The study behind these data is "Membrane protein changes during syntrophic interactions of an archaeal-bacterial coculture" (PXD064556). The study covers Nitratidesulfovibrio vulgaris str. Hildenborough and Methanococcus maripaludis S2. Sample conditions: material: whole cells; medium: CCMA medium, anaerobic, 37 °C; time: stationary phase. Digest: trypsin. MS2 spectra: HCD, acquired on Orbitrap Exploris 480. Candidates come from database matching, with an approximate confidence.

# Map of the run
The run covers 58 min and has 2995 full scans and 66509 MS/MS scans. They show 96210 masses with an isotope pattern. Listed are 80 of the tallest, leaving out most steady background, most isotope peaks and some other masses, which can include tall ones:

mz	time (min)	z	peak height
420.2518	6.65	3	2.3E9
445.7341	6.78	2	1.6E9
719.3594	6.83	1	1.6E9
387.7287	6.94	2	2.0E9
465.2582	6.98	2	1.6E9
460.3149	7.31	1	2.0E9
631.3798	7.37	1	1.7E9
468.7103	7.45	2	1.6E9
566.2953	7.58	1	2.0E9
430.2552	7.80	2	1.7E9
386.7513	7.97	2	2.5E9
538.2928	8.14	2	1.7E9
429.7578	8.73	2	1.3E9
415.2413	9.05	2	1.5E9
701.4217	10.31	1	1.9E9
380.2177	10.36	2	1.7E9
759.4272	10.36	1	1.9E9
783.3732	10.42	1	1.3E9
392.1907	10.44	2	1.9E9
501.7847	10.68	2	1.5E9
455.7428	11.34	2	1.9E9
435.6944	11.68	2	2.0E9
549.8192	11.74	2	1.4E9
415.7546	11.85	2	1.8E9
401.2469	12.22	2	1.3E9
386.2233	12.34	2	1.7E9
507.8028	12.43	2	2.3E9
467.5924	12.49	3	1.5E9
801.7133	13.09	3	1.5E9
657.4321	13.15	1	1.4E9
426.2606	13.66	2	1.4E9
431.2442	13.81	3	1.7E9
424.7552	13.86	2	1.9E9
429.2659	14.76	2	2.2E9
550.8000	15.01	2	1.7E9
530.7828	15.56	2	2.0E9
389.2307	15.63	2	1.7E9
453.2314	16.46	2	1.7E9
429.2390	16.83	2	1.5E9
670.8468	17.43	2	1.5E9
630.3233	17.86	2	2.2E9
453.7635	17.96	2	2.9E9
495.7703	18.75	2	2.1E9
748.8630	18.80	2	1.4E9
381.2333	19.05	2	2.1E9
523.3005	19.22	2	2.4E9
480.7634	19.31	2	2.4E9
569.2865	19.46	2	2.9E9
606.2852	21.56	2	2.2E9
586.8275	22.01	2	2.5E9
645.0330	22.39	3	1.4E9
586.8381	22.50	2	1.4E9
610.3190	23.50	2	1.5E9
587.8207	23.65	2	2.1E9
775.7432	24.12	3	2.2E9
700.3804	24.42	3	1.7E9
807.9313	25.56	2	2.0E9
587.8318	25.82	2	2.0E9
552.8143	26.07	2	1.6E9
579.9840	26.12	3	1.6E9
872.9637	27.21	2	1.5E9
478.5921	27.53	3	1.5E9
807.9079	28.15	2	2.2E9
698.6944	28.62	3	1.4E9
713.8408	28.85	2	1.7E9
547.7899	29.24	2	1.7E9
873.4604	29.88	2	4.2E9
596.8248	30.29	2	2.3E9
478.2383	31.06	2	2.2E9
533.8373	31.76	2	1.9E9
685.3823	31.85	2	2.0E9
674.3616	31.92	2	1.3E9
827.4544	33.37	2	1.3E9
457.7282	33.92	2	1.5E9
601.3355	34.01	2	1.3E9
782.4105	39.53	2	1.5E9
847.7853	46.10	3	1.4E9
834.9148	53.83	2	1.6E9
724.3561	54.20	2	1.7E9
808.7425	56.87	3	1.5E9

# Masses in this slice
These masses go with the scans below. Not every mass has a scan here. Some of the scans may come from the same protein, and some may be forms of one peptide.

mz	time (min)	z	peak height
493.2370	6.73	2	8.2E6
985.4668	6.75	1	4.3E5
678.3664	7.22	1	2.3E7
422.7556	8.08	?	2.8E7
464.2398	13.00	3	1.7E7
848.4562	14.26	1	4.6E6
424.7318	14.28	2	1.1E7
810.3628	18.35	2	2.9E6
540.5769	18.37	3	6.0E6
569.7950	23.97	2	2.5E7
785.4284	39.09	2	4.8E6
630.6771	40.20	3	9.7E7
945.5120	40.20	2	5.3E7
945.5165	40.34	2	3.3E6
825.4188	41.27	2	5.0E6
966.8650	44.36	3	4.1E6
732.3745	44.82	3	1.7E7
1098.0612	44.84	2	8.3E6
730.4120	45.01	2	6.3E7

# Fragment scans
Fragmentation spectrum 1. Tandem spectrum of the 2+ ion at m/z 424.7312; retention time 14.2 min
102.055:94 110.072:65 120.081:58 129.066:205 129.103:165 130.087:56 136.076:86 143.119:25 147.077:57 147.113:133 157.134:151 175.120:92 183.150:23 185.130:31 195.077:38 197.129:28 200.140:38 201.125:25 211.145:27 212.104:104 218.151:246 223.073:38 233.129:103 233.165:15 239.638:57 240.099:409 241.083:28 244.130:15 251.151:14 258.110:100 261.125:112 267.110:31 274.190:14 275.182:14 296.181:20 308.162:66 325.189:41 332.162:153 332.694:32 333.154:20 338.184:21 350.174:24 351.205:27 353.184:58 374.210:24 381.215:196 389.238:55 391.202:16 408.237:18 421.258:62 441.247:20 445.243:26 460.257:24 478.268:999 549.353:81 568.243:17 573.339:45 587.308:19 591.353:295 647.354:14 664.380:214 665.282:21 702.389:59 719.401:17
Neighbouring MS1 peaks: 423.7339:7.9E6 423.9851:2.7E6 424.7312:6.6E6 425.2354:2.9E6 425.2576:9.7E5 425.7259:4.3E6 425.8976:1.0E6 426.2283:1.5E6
Proposed sequence: EQLPYAK, 0.99
Source protein: Uncharacterized protein (DVU_3085, Q726M1, Nitratidesulfovibrio vulgaris)
What each peak is: [(478.268, "y4"), (240.099, "b2-H2O"), (591.353, "y5"), (218.151, "y2"), (381.215, "y3"), (129.103, "y1-H2O"), (332.162, "int PYA"), (147.113, "y1"), (261.125, "int PY"), (233.129, "int PY-CO"), (258.110, "b2"), (102.055, "a1"), (136.076, "imm Y"), (702.389, "y6-NH3"), (353.184, "b3-H2O"), (239.638, "y4(2+)"), (130.087, "y1-NH3"), (200.140, "y2-H2O"), (241.083, "b2-NH3"), (211.145, "int LP"), (445.243, "int LPYA"), (201.125, "y2-NH3"), (460.257, "y4-H2O"), (374.210, "int LPY"), (183.150, "int LP-CO"), (296.181, "y5(2+)")]

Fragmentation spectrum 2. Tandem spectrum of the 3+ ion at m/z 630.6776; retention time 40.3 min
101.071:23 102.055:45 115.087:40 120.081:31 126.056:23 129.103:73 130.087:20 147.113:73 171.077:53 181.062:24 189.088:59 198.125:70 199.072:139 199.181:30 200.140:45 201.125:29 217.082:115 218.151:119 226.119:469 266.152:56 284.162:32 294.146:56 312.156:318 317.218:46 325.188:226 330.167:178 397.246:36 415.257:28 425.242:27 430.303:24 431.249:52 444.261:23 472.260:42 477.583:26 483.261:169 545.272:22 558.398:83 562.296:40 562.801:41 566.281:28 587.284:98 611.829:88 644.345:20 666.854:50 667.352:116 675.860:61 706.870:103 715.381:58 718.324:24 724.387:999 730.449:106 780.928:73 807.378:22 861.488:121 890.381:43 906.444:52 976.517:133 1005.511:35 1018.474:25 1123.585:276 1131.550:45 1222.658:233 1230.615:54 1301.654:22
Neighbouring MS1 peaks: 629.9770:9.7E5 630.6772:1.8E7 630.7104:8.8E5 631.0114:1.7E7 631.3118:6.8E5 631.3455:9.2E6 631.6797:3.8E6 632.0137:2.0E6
Proposed sequence: ESLLPQVFDMGDKLVAK, 0.99
Source protein: 5-formaminoimidazole-4-carboxamide-1-(beta)-D-ribofuranosyl 5'-monophosphate synthetase (purP, Q6LXH8, Methanococcus maripaludis)
What each peak is: [(724.387, "y13(2+)"), (226.119, "int PQ"), (312.156, "b3-H2O"), (1123.585, "y10"), (1222.658, "y11"), (325.188, "int PQV"), (330.167, "b3"), (199.072, "b2-H2O"), (976.517, "y9"), (861.488, "y8"), (218.151, "y2"), (667.352, "y12-NH3(2+)"), (217.082, "b2"), (730.449, "y7"), (587.284, "int PQVFD"), (611.829, "y11(2+)"), (558.398, "y5"), (780.928, "y14(2+)"), (147.113, "y1"), (129.103, "y1-H2O"), (198.125, "int PQ-CO"), (675.860, "y12(2+)"), (189.088, "a2"), (715.381, "y13-H2O(2+)"), (431.249, "y8(2+)"), (666.854, "y12-H2O(2+)"), (317.218, "y3"), (102.055, "a1"), (200.140, "y2-H2O"), (472.260, "int PQVF"), (562.801, "y10(2+) isotope"), (562.296, "y10(2+)"), (120.081, "imm F"), (201.125, "y2-NH3"), (425.242, "b4-H2O"), (718.324, "int PQVFDM"), (430.303, "y4"), (101.071, "imm Q"), (130.087, "y1-NH3")]

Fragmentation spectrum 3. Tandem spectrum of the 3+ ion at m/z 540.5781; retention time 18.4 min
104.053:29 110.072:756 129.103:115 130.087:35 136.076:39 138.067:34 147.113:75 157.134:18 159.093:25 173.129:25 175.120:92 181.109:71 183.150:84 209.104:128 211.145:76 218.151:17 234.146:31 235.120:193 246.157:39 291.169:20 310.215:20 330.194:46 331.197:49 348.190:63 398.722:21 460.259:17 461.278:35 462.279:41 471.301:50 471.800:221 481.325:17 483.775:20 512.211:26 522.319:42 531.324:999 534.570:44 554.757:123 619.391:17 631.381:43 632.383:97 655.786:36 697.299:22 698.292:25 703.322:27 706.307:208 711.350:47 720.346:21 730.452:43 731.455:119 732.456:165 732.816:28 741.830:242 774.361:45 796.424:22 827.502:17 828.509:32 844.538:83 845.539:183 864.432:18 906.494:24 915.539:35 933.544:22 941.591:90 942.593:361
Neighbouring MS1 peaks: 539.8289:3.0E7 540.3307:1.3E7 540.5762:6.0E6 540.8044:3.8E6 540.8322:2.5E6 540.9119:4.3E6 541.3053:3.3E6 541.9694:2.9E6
Proposed sequence: HATSDWMAMERER, 0.99
Source protein: Peptide chain release factor 3 (prfC, Q726J1, Nitratidesulfovibrio vulgaris)
What each peak is: [(110.072, "imm H"), (741.830, "y12(2+)"), (706.307, "y11(2+)"), (209.104, "b2"), (554.757, "y8(2+)"), (175.120, "y1"), (181.109, "a2"), (774.361, "y6-NH3"), (534.570, "precursor-H2O(3+)"), (655.786, "y10(2+)"), (104.053, "imm M"), (732.816, "y12-H2O(2+)"), (703.322, "y5-NH3"), (512.211, "b5"), (698.292, "b6"), (159.093, "imm W"), (697.299, "y11-H2O(2+)"), (720.346, "y5"), (460.259, "y3")]
Probable second peptide in the scan: HPLVGIIGGSK, charge 2, m/z 539.33; its peaks: y1 147.113, y2 234.146, b2 235.120, y3 291.169, y4 348.190, y7 631.381, y8 730.452

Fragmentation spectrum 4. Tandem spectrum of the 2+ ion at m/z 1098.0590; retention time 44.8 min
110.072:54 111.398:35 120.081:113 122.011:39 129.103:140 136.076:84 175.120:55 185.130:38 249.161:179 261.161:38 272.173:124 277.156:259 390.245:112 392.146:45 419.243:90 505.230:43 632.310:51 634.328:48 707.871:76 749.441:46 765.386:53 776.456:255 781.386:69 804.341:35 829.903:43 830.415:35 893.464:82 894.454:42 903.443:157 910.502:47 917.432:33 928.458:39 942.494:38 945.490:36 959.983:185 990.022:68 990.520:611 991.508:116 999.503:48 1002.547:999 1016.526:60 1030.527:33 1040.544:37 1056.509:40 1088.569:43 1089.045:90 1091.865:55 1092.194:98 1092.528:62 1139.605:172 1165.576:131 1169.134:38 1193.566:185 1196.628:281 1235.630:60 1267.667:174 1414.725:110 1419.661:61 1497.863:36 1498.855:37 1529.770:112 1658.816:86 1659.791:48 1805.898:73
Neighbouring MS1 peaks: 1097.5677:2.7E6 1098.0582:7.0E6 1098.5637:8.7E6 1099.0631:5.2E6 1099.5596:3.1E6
Proposed sequence: YIIFEDFAGHPEPFLFPR, 0.99
Source protein: Uncharacterized protein (DVU_3085, Q726M1, Nitratidesulfovibrio vulgaris)
What each peak is: [(1002.547, "y8"), (1196.628, "y10"), (277.156, "b2"), (776.456, "y6"), (959.983, "y16(2+)"), (1193.566, "b10"), (249.161, "a2"), (1267.667, "y11"), (1139.605, "y9"), (903.443, "y15(2+)"), (1165.576, "a10"), (272.173, "y2"), (120.081, "imm F"), (1529.770, "y13"), (390.245, "b3"), (1414.725, "y12"), (419.243, "y3"), (1089.045, "precursor-H2O(2+)"), (1658.816, "y14"), (136.076, "imm Y"), (707.871, "y12(2+)"), (1805.898, "y15"), (781.386, "b6"), (1419.661, "b12"), (1016.526, "y17(2+)"), (175.120, "y1"), (110.072, "imm H"), (765.386, "y13(2+)"), (634.328, "y11(2+)"), (999.503, "b8"), (392.146, "int FED"), (829.903, "y14(2+)"), (505.230, "int IFED"), (1056.509, "b9"), (928.458, "b7"), (261.161, "int IF")]

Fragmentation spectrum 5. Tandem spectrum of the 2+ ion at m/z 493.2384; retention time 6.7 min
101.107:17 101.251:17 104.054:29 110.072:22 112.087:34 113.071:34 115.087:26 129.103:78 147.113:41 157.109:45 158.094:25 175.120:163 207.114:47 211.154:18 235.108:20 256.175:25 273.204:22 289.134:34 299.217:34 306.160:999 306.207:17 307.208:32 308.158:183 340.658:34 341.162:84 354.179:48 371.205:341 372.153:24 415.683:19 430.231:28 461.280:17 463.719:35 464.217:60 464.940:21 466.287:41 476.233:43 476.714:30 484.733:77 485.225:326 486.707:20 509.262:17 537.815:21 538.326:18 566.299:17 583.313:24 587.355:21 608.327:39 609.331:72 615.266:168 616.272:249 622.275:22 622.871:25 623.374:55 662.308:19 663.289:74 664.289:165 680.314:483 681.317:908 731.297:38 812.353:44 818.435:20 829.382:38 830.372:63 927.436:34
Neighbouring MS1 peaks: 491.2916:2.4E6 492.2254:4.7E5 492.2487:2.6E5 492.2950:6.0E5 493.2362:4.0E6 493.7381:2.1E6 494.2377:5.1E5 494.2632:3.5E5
Proposed sequence: RVDHGDMR, 0.95
Source protein: Uncharacterized protein (DVU_3085, Q726M1, Nitratidesulfovibrio vulgaris)
What each peak is: [(306.160, "y2"), (680.314, "b6"), (371.205, "b3"), (615.266, "y5"), (175.120, "y1"), (663.289, "b6-NH3"), (354.179, "b3-NH3"), (157.109, "y1-H2O"), (289.134, "y2-NH3"), (112.087, "imm R-NH3"), (340.658, "b6(2+)"), (104.054, "imm M"), (158.094, "y1-NH3"), (256.175, "b2"), (110.072, "imm H"), (662.308, "b6-H2O")]

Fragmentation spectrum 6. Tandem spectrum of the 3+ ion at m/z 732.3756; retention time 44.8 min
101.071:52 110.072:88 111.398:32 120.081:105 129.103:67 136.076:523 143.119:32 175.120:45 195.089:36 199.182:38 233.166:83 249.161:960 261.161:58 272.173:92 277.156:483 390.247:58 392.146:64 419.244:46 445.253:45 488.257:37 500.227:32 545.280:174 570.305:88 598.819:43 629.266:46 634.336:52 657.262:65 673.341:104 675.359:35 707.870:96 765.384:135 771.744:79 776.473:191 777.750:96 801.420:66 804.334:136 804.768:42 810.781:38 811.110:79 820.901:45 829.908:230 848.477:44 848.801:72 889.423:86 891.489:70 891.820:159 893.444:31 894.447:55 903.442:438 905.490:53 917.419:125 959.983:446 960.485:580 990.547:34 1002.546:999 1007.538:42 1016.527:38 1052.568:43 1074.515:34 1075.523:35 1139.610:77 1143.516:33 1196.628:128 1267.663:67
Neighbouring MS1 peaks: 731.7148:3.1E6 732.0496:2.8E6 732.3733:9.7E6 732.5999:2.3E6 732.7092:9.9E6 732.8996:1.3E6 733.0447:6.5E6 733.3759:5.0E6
Same neutral mass as scan 4, in a different charge state and at about the same time. Shared peaks include scan 4's y11, y11(2+), y12(2+), y13(2+), y14(2+), y15(2+), y16(2+) and y17(2+).
Proposed sequence: YIIFEDFAGHPEPFLFPR, 0.99
Source protein: Uncharacterized protein (DVU_3085, Q726M1, Nitratidesulfovibrio vulgaris)
What each peak is: [(1002.546, "y8"), (249.161, "a2"), (960.485, "y16(2+) isotope"), (136.076, "imm Y"), (277.156, "b2"), (959.983, "y16(2+)"), (903.442, "y15(2+)"), (829.908, "y14(2+)"), (765.384, "y13(2+)"), (1196.628, "y10"), (120.081, "imm F"), (707.870, "y12(2+)"), (272.173, "y2"), (570.305, "y9(2+)"), (110.072, "imm H"), (233.166, "int IF-CO"), (1139.610, "y9"), (1267.663, "y11"), (392.146, "int FED"), (261.161, "int IF"), (905.490, "y7"), (634.336, "y11(2+)"), (419.244, "y3"), (175.120, "y1"), (820.901, "y14-H2O(2+)"), (598.819, "y10(2+)"), (1016.527, "y17(2+)"), (195.089, "int GH")]

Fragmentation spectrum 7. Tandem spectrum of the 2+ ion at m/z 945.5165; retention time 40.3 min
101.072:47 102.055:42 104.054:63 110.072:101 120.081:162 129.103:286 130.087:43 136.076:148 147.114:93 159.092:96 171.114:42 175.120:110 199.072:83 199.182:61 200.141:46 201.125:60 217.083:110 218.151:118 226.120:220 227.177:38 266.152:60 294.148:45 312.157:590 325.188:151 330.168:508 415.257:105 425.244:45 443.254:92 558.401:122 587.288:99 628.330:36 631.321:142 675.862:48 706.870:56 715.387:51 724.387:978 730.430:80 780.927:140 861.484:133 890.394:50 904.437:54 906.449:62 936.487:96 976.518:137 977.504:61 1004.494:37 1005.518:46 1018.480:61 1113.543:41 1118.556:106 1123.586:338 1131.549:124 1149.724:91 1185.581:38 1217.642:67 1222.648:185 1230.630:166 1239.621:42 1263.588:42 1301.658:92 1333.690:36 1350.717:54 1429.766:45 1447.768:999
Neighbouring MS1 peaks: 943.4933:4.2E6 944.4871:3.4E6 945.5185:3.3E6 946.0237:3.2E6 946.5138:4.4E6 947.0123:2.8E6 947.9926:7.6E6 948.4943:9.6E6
Same neutral mass as scan 2, in a different charge state and at about the same time. Shared peaks include that scan's y5, y8, y9, y10, y11, y12(2+), y13(2+) and y14(2+).
Proposed sequence: ESLLPQVFDMGDKLVAK, 0.99
Source protein: 5-formaminoimidazole-4-carboxamide-1-(beta)-D-ribofuranosyl 5'-monophosphate synthetase (purP, Q6LXH8, Methanococcus maripaludis)
What each peak is: [(1447.768, "y13"), (724.387, "y13(2+)"), (312.157, "b3-H2O"), (330.168, "b3"), (1123.586, "y10"), (129.103, "y1-H2O"), (226.120, "int PQ"), (1222.648, "y11"), (120.081, "imm F"), (325.188, "int PQV"), (780.927, "y14(2+)"), (976.518, "y9"), (861.484, "y8"), (558.401, "y5"), (218.151, "y2"), (217.083, "b2"), (415.257, "a4"), (587.288, "int PQVFD"), (147.114, "y1"), (443.254, "b4"), (199.072, "b2-H2O"), (104.054, "imm M"), (199.182, "int LL-CO"), (201.125, "y2-NH3"), (1350.717, "y12"), (715.387, "y13-H2O(2+)"), (675.862, "y12(2+)"), (101.072, "imm Q"), (200.141, "y2-H2O"), (425.244, "b4-H2O"), (1429.766, "y13-H2O"), (130.087, "y1-NH3"), (102.055, "a1"), (171.114, "int VA"), (227.177, "int LL"), (1333.690, "y12-NH3")]

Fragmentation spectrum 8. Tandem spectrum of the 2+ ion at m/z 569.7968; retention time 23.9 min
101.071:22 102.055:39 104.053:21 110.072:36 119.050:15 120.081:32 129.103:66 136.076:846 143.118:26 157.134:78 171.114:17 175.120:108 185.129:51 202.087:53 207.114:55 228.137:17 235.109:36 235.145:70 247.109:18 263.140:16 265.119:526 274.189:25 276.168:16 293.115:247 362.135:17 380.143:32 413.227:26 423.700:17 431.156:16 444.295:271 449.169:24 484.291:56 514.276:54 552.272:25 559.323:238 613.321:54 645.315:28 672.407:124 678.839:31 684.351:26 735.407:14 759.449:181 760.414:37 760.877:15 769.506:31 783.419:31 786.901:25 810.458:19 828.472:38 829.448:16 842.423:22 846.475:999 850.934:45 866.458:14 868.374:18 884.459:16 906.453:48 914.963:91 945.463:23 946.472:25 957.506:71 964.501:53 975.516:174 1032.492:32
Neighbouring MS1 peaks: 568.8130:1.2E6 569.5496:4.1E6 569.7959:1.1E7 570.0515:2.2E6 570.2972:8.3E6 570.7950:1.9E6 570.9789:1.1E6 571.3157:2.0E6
Proposed sequence: YESSIDGLVR, 0.99
Source protein: 5-formaminoimidazole-4-carboxamide-1-(beta)-D-ribofuranosyl 5'-monophosphate synthetase (purP, Q6LXH8, Methanococcus maripaludis)
What each peak is: [(846.475, "y8"), (136.076, "imm Y"), (265.119, "a2"), (444.295, "y4"), (293.115, "b2"), (559.323, "y5"), (975.516, "y9"), (672.407, "y6"), (175.120, "y1"), (957.506, "y9-H2O"), (102.055, "imm E"), (380.143, "b3"), (143.118, "int GL-CO"), (274.189, "y2"), (449.169, "b4-H2O"), (171.114, "int GL"), (362.135, "b3-H2O"), (829.448, "y8-NH3")]

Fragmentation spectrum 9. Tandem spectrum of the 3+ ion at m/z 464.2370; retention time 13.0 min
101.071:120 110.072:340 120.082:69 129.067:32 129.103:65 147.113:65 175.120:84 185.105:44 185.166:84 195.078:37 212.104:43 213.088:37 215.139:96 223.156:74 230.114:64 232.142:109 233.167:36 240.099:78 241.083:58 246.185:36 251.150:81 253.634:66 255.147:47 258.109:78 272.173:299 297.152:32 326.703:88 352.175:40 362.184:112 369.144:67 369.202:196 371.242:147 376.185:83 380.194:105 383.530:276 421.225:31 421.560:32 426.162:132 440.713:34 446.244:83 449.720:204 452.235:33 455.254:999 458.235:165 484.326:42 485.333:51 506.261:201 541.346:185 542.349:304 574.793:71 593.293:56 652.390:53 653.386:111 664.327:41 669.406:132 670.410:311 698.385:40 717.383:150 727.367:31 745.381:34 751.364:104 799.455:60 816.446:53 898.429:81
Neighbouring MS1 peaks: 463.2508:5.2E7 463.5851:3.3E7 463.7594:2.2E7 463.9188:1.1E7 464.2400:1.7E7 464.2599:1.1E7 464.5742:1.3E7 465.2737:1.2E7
Proposed sequence: ELHLFSASHHGR, 0.90
Source protein: Peptide chain release factor 3 (prfC, Q726J1, Nitratidesulfovibrio vulgaris)
What each peak is: [(110.072, "imm H"), (383.530, "y10(3+)"), (449.720, "y8(2+)"), (506.261, "y4"), (369.202, "y3"), (458.235, "precursor-H2O(3+)"), (362.184, "b3-H2O"), (232.142, "y2"), (380.194, "b3"), (751.364, "y7"), (215.139, "a2"), (175.120, "y1"), (376.185, "y7(2+)"), (898.429, "y8"), (574.793, "y10(2+)"), (120.082, "imm F"), (253.634, "y4(2+)"), (593.293, "y5"), (185.105, "y3(2+)"), (664.327, "y6"), (352.175, "y3-NH3"), (440.713, "y8-H2O(2+)"), (297.152, "y5(2+)"), (421.560, "y11(3+) isotope"), (421.225, "y11(3+)")]
Probable second peptide in the scan: QEQGLVPR, charge 2, m/z 463.76; its peaks: b2 258.109, y2 272.173, y3 371.242, y4 484.326, y5 541.346, y6 669.406

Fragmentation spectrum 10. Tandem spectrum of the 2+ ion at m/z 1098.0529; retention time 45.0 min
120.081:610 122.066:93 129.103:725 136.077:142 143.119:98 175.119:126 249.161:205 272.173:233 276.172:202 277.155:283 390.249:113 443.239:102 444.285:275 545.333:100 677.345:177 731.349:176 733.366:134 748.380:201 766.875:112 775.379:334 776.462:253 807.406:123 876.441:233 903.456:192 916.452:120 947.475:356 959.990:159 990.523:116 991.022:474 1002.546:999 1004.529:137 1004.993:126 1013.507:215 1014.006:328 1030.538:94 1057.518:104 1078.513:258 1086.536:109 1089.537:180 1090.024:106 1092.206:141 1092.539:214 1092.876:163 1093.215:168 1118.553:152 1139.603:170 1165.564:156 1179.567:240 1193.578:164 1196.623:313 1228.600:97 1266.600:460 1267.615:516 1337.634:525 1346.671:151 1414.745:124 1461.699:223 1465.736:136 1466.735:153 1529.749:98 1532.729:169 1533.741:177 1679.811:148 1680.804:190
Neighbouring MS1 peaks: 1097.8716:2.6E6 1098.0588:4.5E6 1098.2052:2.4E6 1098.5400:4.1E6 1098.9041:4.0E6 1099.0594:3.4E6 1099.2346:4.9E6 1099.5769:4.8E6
Same precursor as scan 4 and at about the same time. Recurring here: scan 4's y1, y2, y8, y9, y10, y12, y13 and y16(2+).
Proposed sequence: YIIFEDFAGHPEPFLFPR, 0.90
Source protein: Uncharacterized protein (DVU_3085, Q726M1, Nitratidesulfovibrio vulgaris)
What each peak is: [(1002.546, "y8"), (120.081, "imm F"), (1196.623, "y10"), (277.155, "b2"), (272.173, "y2"), (249.161, "a2"), (1089.537, "precursor-NH3(2+)"), (1139.603, "y9"), (1193.578, "b10"), (959.990, "y16(2+)"), (136.077, "imm Y"), (175.119, "y1"), (1414.745, "y12"), (1529.749, "y13")]
Probable second peptide in the scan: GIFAIRDESELDDAFFKASTMAQASFGNPR, charge 3, m/z 1097.87; its peaks: y4 443.239, y7 748.380, y8 876.441, y9 947.475, y10 1078.513, b10 1118.553, y11 1179.567, y12 1266.600, y13 1337.634, b12 1346.671, b13 1461.699, y14 1465.736, b14 1532.729

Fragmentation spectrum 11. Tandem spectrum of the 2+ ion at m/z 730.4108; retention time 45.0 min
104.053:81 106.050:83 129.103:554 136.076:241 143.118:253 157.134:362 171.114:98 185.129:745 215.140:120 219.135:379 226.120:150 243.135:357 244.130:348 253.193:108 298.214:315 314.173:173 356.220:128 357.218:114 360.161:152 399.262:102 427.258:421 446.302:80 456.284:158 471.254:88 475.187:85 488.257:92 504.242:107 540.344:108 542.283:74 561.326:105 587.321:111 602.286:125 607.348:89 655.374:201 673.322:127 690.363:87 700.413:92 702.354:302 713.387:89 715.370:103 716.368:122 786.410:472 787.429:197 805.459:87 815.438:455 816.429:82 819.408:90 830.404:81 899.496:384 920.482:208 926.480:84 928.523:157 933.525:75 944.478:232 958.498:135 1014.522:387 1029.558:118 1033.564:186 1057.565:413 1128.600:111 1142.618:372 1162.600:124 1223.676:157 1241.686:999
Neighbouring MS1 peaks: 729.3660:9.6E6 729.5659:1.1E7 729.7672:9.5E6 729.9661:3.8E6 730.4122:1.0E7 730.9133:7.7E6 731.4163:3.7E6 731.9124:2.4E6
Proposed sequence: LALELDMIDKVIS, 0.99
Source protein: 5-formaminoimidazole-4-carboxamide-1-(beta)-D-ribofuranosyl 5'-monophosphate synthetase (purP, Q6LXH8, Methanococcus maripaludis)
What each peak is: [(1241.686, "b11"), (185.129, "b2"), (786.410, "b7"), (427.258, "b4"), (1014.522, "b9"), (899.496, "b8"), (219.135, "y2"), (1142.618, "b10"), (157.134, "a2"), (243.135, "int LE"), (244.130, "int DK"), (298.214, "b3"), (920.482, "y8"), (655.374, "b6"), (1033.564, "y9"), (314.173, "int ALE"), (456.284, "int IDKV"), (1223.676, "b11-H2O"), (360.161, "int LDM"), (356.220, "int LEL"), (1162.600, "y10"), (215.140, "int LE-CO"), (357.218, "int IDK"), (540.344, "b5"), (561.326, "y5"), (399.262, "a4"), (488.257, "int MIDK"), (805.459, "y7"), (475.187, "int DMID"), (106.050, "y1"), (104.053, "imm M"), (446.302, "y4")]

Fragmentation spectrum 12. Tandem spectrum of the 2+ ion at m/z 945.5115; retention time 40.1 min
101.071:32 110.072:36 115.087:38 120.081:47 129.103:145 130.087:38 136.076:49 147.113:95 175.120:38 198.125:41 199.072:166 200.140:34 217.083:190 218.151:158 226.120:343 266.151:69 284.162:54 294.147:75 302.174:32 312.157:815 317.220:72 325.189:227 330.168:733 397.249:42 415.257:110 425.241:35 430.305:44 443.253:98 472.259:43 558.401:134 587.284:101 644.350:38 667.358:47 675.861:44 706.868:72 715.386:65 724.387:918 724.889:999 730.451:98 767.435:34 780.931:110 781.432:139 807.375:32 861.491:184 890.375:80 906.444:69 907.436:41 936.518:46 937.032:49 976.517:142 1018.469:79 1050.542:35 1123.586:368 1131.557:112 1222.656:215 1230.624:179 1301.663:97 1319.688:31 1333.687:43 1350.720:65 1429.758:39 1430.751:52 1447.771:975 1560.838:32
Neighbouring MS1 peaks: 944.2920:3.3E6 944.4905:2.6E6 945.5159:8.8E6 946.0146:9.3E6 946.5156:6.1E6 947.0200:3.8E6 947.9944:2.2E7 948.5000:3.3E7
The same neutral mass as scan 2, at another charge and at about the same time. Recurring here: that scan's y7, y8, y9, y10, y11, y12(2+), y13(2+) and y14(2+).
Proposed sequence: ESLLPQVFDMGDKLVAK, 0.99
Source protein: 5-formaminoimidazole-4-carboxamide-1-(beta)-D-ribofuranosyl 5'-monophosphate synthetase (purP, Q6LXH8, Methanococcus maripaludis)
What each peak is: [(724.889, "y13(2+) isotope"), (1447.771, "y13"), (724.387, "y13(2+)"), (312.157, "b3-H2O"), (330.168, "b3"), (1123.586, "y10"), (226.120, "int PQ"), (325.189, "int PQV"), (1222.656, "y11"), (217.083, "b2"), (861.491, "y8"), (199.072, "b2-H2O"), (218.151, "y2"), (129.103, "y1-H2O"), (976.517, "y9"), (781.432, "y14(2+) isotope"), (558.401, "y5"), (415.257, "a4"), (780.931, "y14(2+)"), (587.284, "int PQVFD"), (730.451, "y7"), (443.253, "b4"), (147.113, "y1"), (317.220, "y3"), (715.386, "y13-H2O(2+)"), (1350.720, "y12"), (1430.751, "y13-NH3"), (120.081, "imm F"), (430.305, "y4"), (675.861, "y12(2+)"), (472.259, "int PQVF"), (1333.687, "y12-NH3"), (198.125, "int PQ-CO"), (1429.758, "y13-H2O"), (130.087, "y1-NH3"), (425.241, "b4-H2O"), (767.435, "b7"), (200.140, "y2-H2O"), (101.071, "imm Q"), (302.174, "a3")]

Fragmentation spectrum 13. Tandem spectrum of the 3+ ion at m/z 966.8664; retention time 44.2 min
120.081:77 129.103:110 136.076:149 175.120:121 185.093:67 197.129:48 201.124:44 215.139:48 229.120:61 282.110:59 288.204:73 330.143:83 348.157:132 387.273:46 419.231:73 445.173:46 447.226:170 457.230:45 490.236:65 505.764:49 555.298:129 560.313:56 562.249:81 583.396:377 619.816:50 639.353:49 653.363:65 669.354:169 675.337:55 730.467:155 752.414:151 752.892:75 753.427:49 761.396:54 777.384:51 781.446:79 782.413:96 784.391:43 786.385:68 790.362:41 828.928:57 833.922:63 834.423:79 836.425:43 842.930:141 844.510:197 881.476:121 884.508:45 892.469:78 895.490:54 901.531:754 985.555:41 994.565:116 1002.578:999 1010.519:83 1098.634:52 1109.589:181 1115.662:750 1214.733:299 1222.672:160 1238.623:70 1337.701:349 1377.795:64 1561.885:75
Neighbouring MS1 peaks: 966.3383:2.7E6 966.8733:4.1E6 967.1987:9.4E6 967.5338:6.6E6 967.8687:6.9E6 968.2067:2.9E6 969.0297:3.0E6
Proposed sequence: VPAKDQLELDIDPSYVITGNFPVVIR, 0.99
Source protein: 5-formaminoimidazole-4-carboxamide-1-(beta)-D-ribofuranosyl 5'-monophosphate synthetase (purP, Q6LXH8, Methanococcus maripaludis)
What each peak is: [(1002.578, "y9"), (901.531, "y8"), (1115.662, "y10"), (583.396, "y5"), (1337.701, "b12"), (1214.733, "y11"), (844.510, "y7"), (1109.589, "b10"), (447.226, "int PSYV"), (669.354, "b12(2+)"), (1222.672, "b11"), (730.467, "y6"), (136.076, "imm Y"), (842.930, "b15(2+)"), (348.157, "int PSY"), (555.298, "b10(2+)"), (881.476, "b8"), (175.120, "y1"), (994.565, "b9"), (834.423, "b15-NH3(2+)"), (781.446, "y14(2+)"), (892.469, "b16(2+)"), (120.081, "imm F"), (1561.885, "y14"), (288.204, "y2"), (185.093, "int PS"), (653.363, "int PAKDQL"), (1377.795, "y12"), (833.922, "b15-H2O(2+)"), (229.120, "int LD"), (560.313, "int PSYVI"), (761.396, "b14(2+)"), (1098.634, "y10-NH3"), (639.353, "b6"), (197.129, "b2"), (215.139, "int IT"), (387.273, "y3"), (457.230, "int LDID"), (884.508, "y8-NH3"), (201.124, "int LD-CO"), (985.555, "y9-NH3")]

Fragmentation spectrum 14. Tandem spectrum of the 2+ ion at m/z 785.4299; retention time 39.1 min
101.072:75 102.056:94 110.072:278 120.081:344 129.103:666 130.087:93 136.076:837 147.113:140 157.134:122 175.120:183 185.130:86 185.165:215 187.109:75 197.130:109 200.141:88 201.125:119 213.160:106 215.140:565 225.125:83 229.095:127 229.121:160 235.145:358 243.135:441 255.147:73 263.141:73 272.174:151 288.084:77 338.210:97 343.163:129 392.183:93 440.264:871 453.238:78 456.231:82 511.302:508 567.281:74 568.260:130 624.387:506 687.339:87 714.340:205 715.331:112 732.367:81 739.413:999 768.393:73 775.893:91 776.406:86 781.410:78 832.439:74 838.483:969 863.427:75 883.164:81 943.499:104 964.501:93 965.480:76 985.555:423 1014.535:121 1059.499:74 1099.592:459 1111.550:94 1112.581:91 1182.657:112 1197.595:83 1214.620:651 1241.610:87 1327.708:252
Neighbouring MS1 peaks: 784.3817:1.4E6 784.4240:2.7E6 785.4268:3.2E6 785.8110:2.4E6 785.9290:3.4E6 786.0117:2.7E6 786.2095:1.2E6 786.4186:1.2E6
Proposed sequence: ELLDNFVDLAPAPR, 0.90
Source protein: Peptide chain release factor 3 (prfC, Q726J1, Nitratidesulfovibrio vulgaris)
What each peak is: [(739.413, "y7"), (838.483, "y8"), (440.264, "y4"), (1214.620, "y11"), (215.140, "a2"), (511.302, "y5"), (624.387, "y6"), (1099.592, "y10"), (243.135, "b2"), (985.555, "y9"), (120.081, "imm F"), (1327.708, "y12"), (175.120, "y1"), (229.121, "int LD"), (272.174, "y2"), (568.260, "b5-NH3"), (343.163, "int LDN"), (157.134, "int LA-CO"), (201.125, "int LD-CO"), (715.331, "b6-NH3"), (338.210, "b3-H2O"), (102.056, "a1"), (185.130, "int LA"), (225.125, "b2-H2O"), (1197.595, "y11-NH3"), (732.367, "b6"), (453.238, "b4-H2O"), (567.281, "b5-H2O"), (255.147, "y2-NH3")]

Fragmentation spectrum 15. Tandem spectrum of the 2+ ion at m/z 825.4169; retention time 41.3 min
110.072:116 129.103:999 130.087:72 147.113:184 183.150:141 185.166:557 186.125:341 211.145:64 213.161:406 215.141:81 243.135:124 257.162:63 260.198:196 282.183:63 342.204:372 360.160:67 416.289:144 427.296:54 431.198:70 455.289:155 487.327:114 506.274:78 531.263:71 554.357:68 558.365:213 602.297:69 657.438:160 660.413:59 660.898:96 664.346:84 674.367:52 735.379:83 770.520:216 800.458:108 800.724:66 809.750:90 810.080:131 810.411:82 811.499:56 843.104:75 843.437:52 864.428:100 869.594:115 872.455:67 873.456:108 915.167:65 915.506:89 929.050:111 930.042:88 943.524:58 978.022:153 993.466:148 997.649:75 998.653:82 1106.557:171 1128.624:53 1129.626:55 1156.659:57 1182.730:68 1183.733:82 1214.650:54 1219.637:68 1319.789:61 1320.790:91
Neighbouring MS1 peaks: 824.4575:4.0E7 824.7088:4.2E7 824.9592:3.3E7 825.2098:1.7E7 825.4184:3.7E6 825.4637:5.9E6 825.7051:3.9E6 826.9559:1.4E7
Proposed sequence: MDLALLEEAGTPFSR, 0.90
Source protein: Peptide chain release factor 3 (prfC, Q726J1, Nitratidesulfovibrio vulgaris)
What each peak is: [(1106.557, "y10"), (993.466, "y9"), (864.428, "y8"), (664.346, "y6"), (735.379, "y7"), (506.274, "y4"), (431.198, "b4"), (1219.637, "y11"), (360.160, "b3")]

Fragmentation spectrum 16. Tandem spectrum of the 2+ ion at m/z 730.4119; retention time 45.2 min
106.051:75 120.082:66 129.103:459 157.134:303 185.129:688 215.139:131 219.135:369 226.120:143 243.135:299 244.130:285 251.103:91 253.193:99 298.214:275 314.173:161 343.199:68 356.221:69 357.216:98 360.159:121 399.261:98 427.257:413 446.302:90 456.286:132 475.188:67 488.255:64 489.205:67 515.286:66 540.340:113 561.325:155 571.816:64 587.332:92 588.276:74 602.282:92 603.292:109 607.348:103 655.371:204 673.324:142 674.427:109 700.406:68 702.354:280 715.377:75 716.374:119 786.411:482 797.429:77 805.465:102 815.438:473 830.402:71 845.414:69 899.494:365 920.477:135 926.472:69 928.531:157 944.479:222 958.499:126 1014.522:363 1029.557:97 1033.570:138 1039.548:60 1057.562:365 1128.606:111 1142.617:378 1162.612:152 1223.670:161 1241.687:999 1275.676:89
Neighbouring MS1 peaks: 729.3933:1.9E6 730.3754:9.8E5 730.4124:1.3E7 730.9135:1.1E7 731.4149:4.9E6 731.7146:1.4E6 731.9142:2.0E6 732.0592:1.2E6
The same precursor as scan 11 and at about the same time. Recurring here: scan 11's b11, y1, y2, y4, y5, y8, y9 and y10.
Proposed sequence: LALELDMIDKVIS, 0.99
Source protein: 5-formaminoimidazole-4-carboxamide-1-(beta)-D-ribofuranosyl 5'-monophosphate synthetase (purP, Q6LXH8, Methanococcus maripaludis)
What each peak is: [(1241.687, "b11"), (185.129, "b2"), (786.411, "b7"), (427.257, "b4"), (1142.617, "b10"), (219.135, "y2"), (899.494, "b8"), (1014.522, "b9"), (157.134, "a2"), (243.135, "int LE"), (244.130, "int DK"), (298.214, "b3"), (655.371, "b6"), (314.173, "int ALE"), (1223.670, "b11-H2O"), (561.325, "y5"), (1162.612, "y10"), (1033.570, "y9"), (920.477, "y8"), (456.286, "int IDKV"), (215.139, "int LE-CO"), (360.159, "int LDM"), (540.340, "b5"), (399.261, "a4"), (357.216, "int IDK"), (446.302, "y4"), (106.051, "y1"), (356.221, "int LEL"), (343.199, "int DKV"), (489.205, "int ELDM"), (475.188, "int DMID"), (571.816, "b10(2+)"), (488.255, "int MIDK")]

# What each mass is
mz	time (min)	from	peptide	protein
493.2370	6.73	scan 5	RVDHGDMR	Uncharacterized protein (Q726M1)
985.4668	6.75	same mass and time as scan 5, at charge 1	RVDHGDMR	Uncharacterized protein (Q726M1)
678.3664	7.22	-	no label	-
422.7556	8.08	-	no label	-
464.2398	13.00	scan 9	ELHLFSASHHGR	prfC
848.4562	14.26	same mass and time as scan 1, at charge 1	EQLPYAK	Uncharacterized protein (Q726M1)
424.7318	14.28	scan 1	EQLPYAK	Uncharacterized protein (Q726M1)
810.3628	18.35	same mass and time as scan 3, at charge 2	HATSDWMAMERER	prfC
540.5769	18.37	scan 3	HATSDWMAMERER	prfC
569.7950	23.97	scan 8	YESSIDGLVR	purP
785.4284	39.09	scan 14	ELLDNFVDLAPAPR	prfC
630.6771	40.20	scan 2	ESLLPQVFDMGDKLVAK	purP
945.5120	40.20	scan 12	ESLLPQVFDMGDKLVAK	purP
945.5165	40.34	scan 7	ESLLPQVFDMGDKLVAK	purP
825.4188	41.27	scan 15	MDLALLEEAGTPFSR	prfC
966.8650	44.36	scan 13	VPAKDQLELDIDPSYVITGNFPVVIR	purP
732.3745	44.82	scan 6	YIIFEDFAGHPEPFLFPR	Uncharacterized protein (Q726M1)
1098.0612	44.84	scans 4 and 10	YIIFEDFAGHPEPFLFPR	Uncharacterized protein (Q726M1)
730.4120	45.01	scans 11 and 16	LALELDMIDKVIS	purP

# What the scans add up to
- Scans 1, 4, 5, 6 and 10: 3 peptides of Uncharacterized protein (DVU_3085, Q726M1, Nitratidesulfovibrio vulgaris). These scans cover residues 3-35 of its 81 residues.
- Scans 2, 7, 8, 11, 12, 13 and 16: 4 peptides of 5-formaminoimidazole-4-carboxamide-1-(beta)-D-ribofuranosyl 5'-monophosphate synthetase (purP, Q6LXH8, Methanococcus maripaludis). These scans cover residues 229-281 and 349-361 of its 361 residues.
- Scans 3, 9, 14 and 15: 4 peptides of Peptide chain release factor 3 (prfC, Q726J1, Nitratidesulfovibrio vulgaris). These scans cover residues 53-65, 188-199, 227-241 and 265-278 of its 529 residues.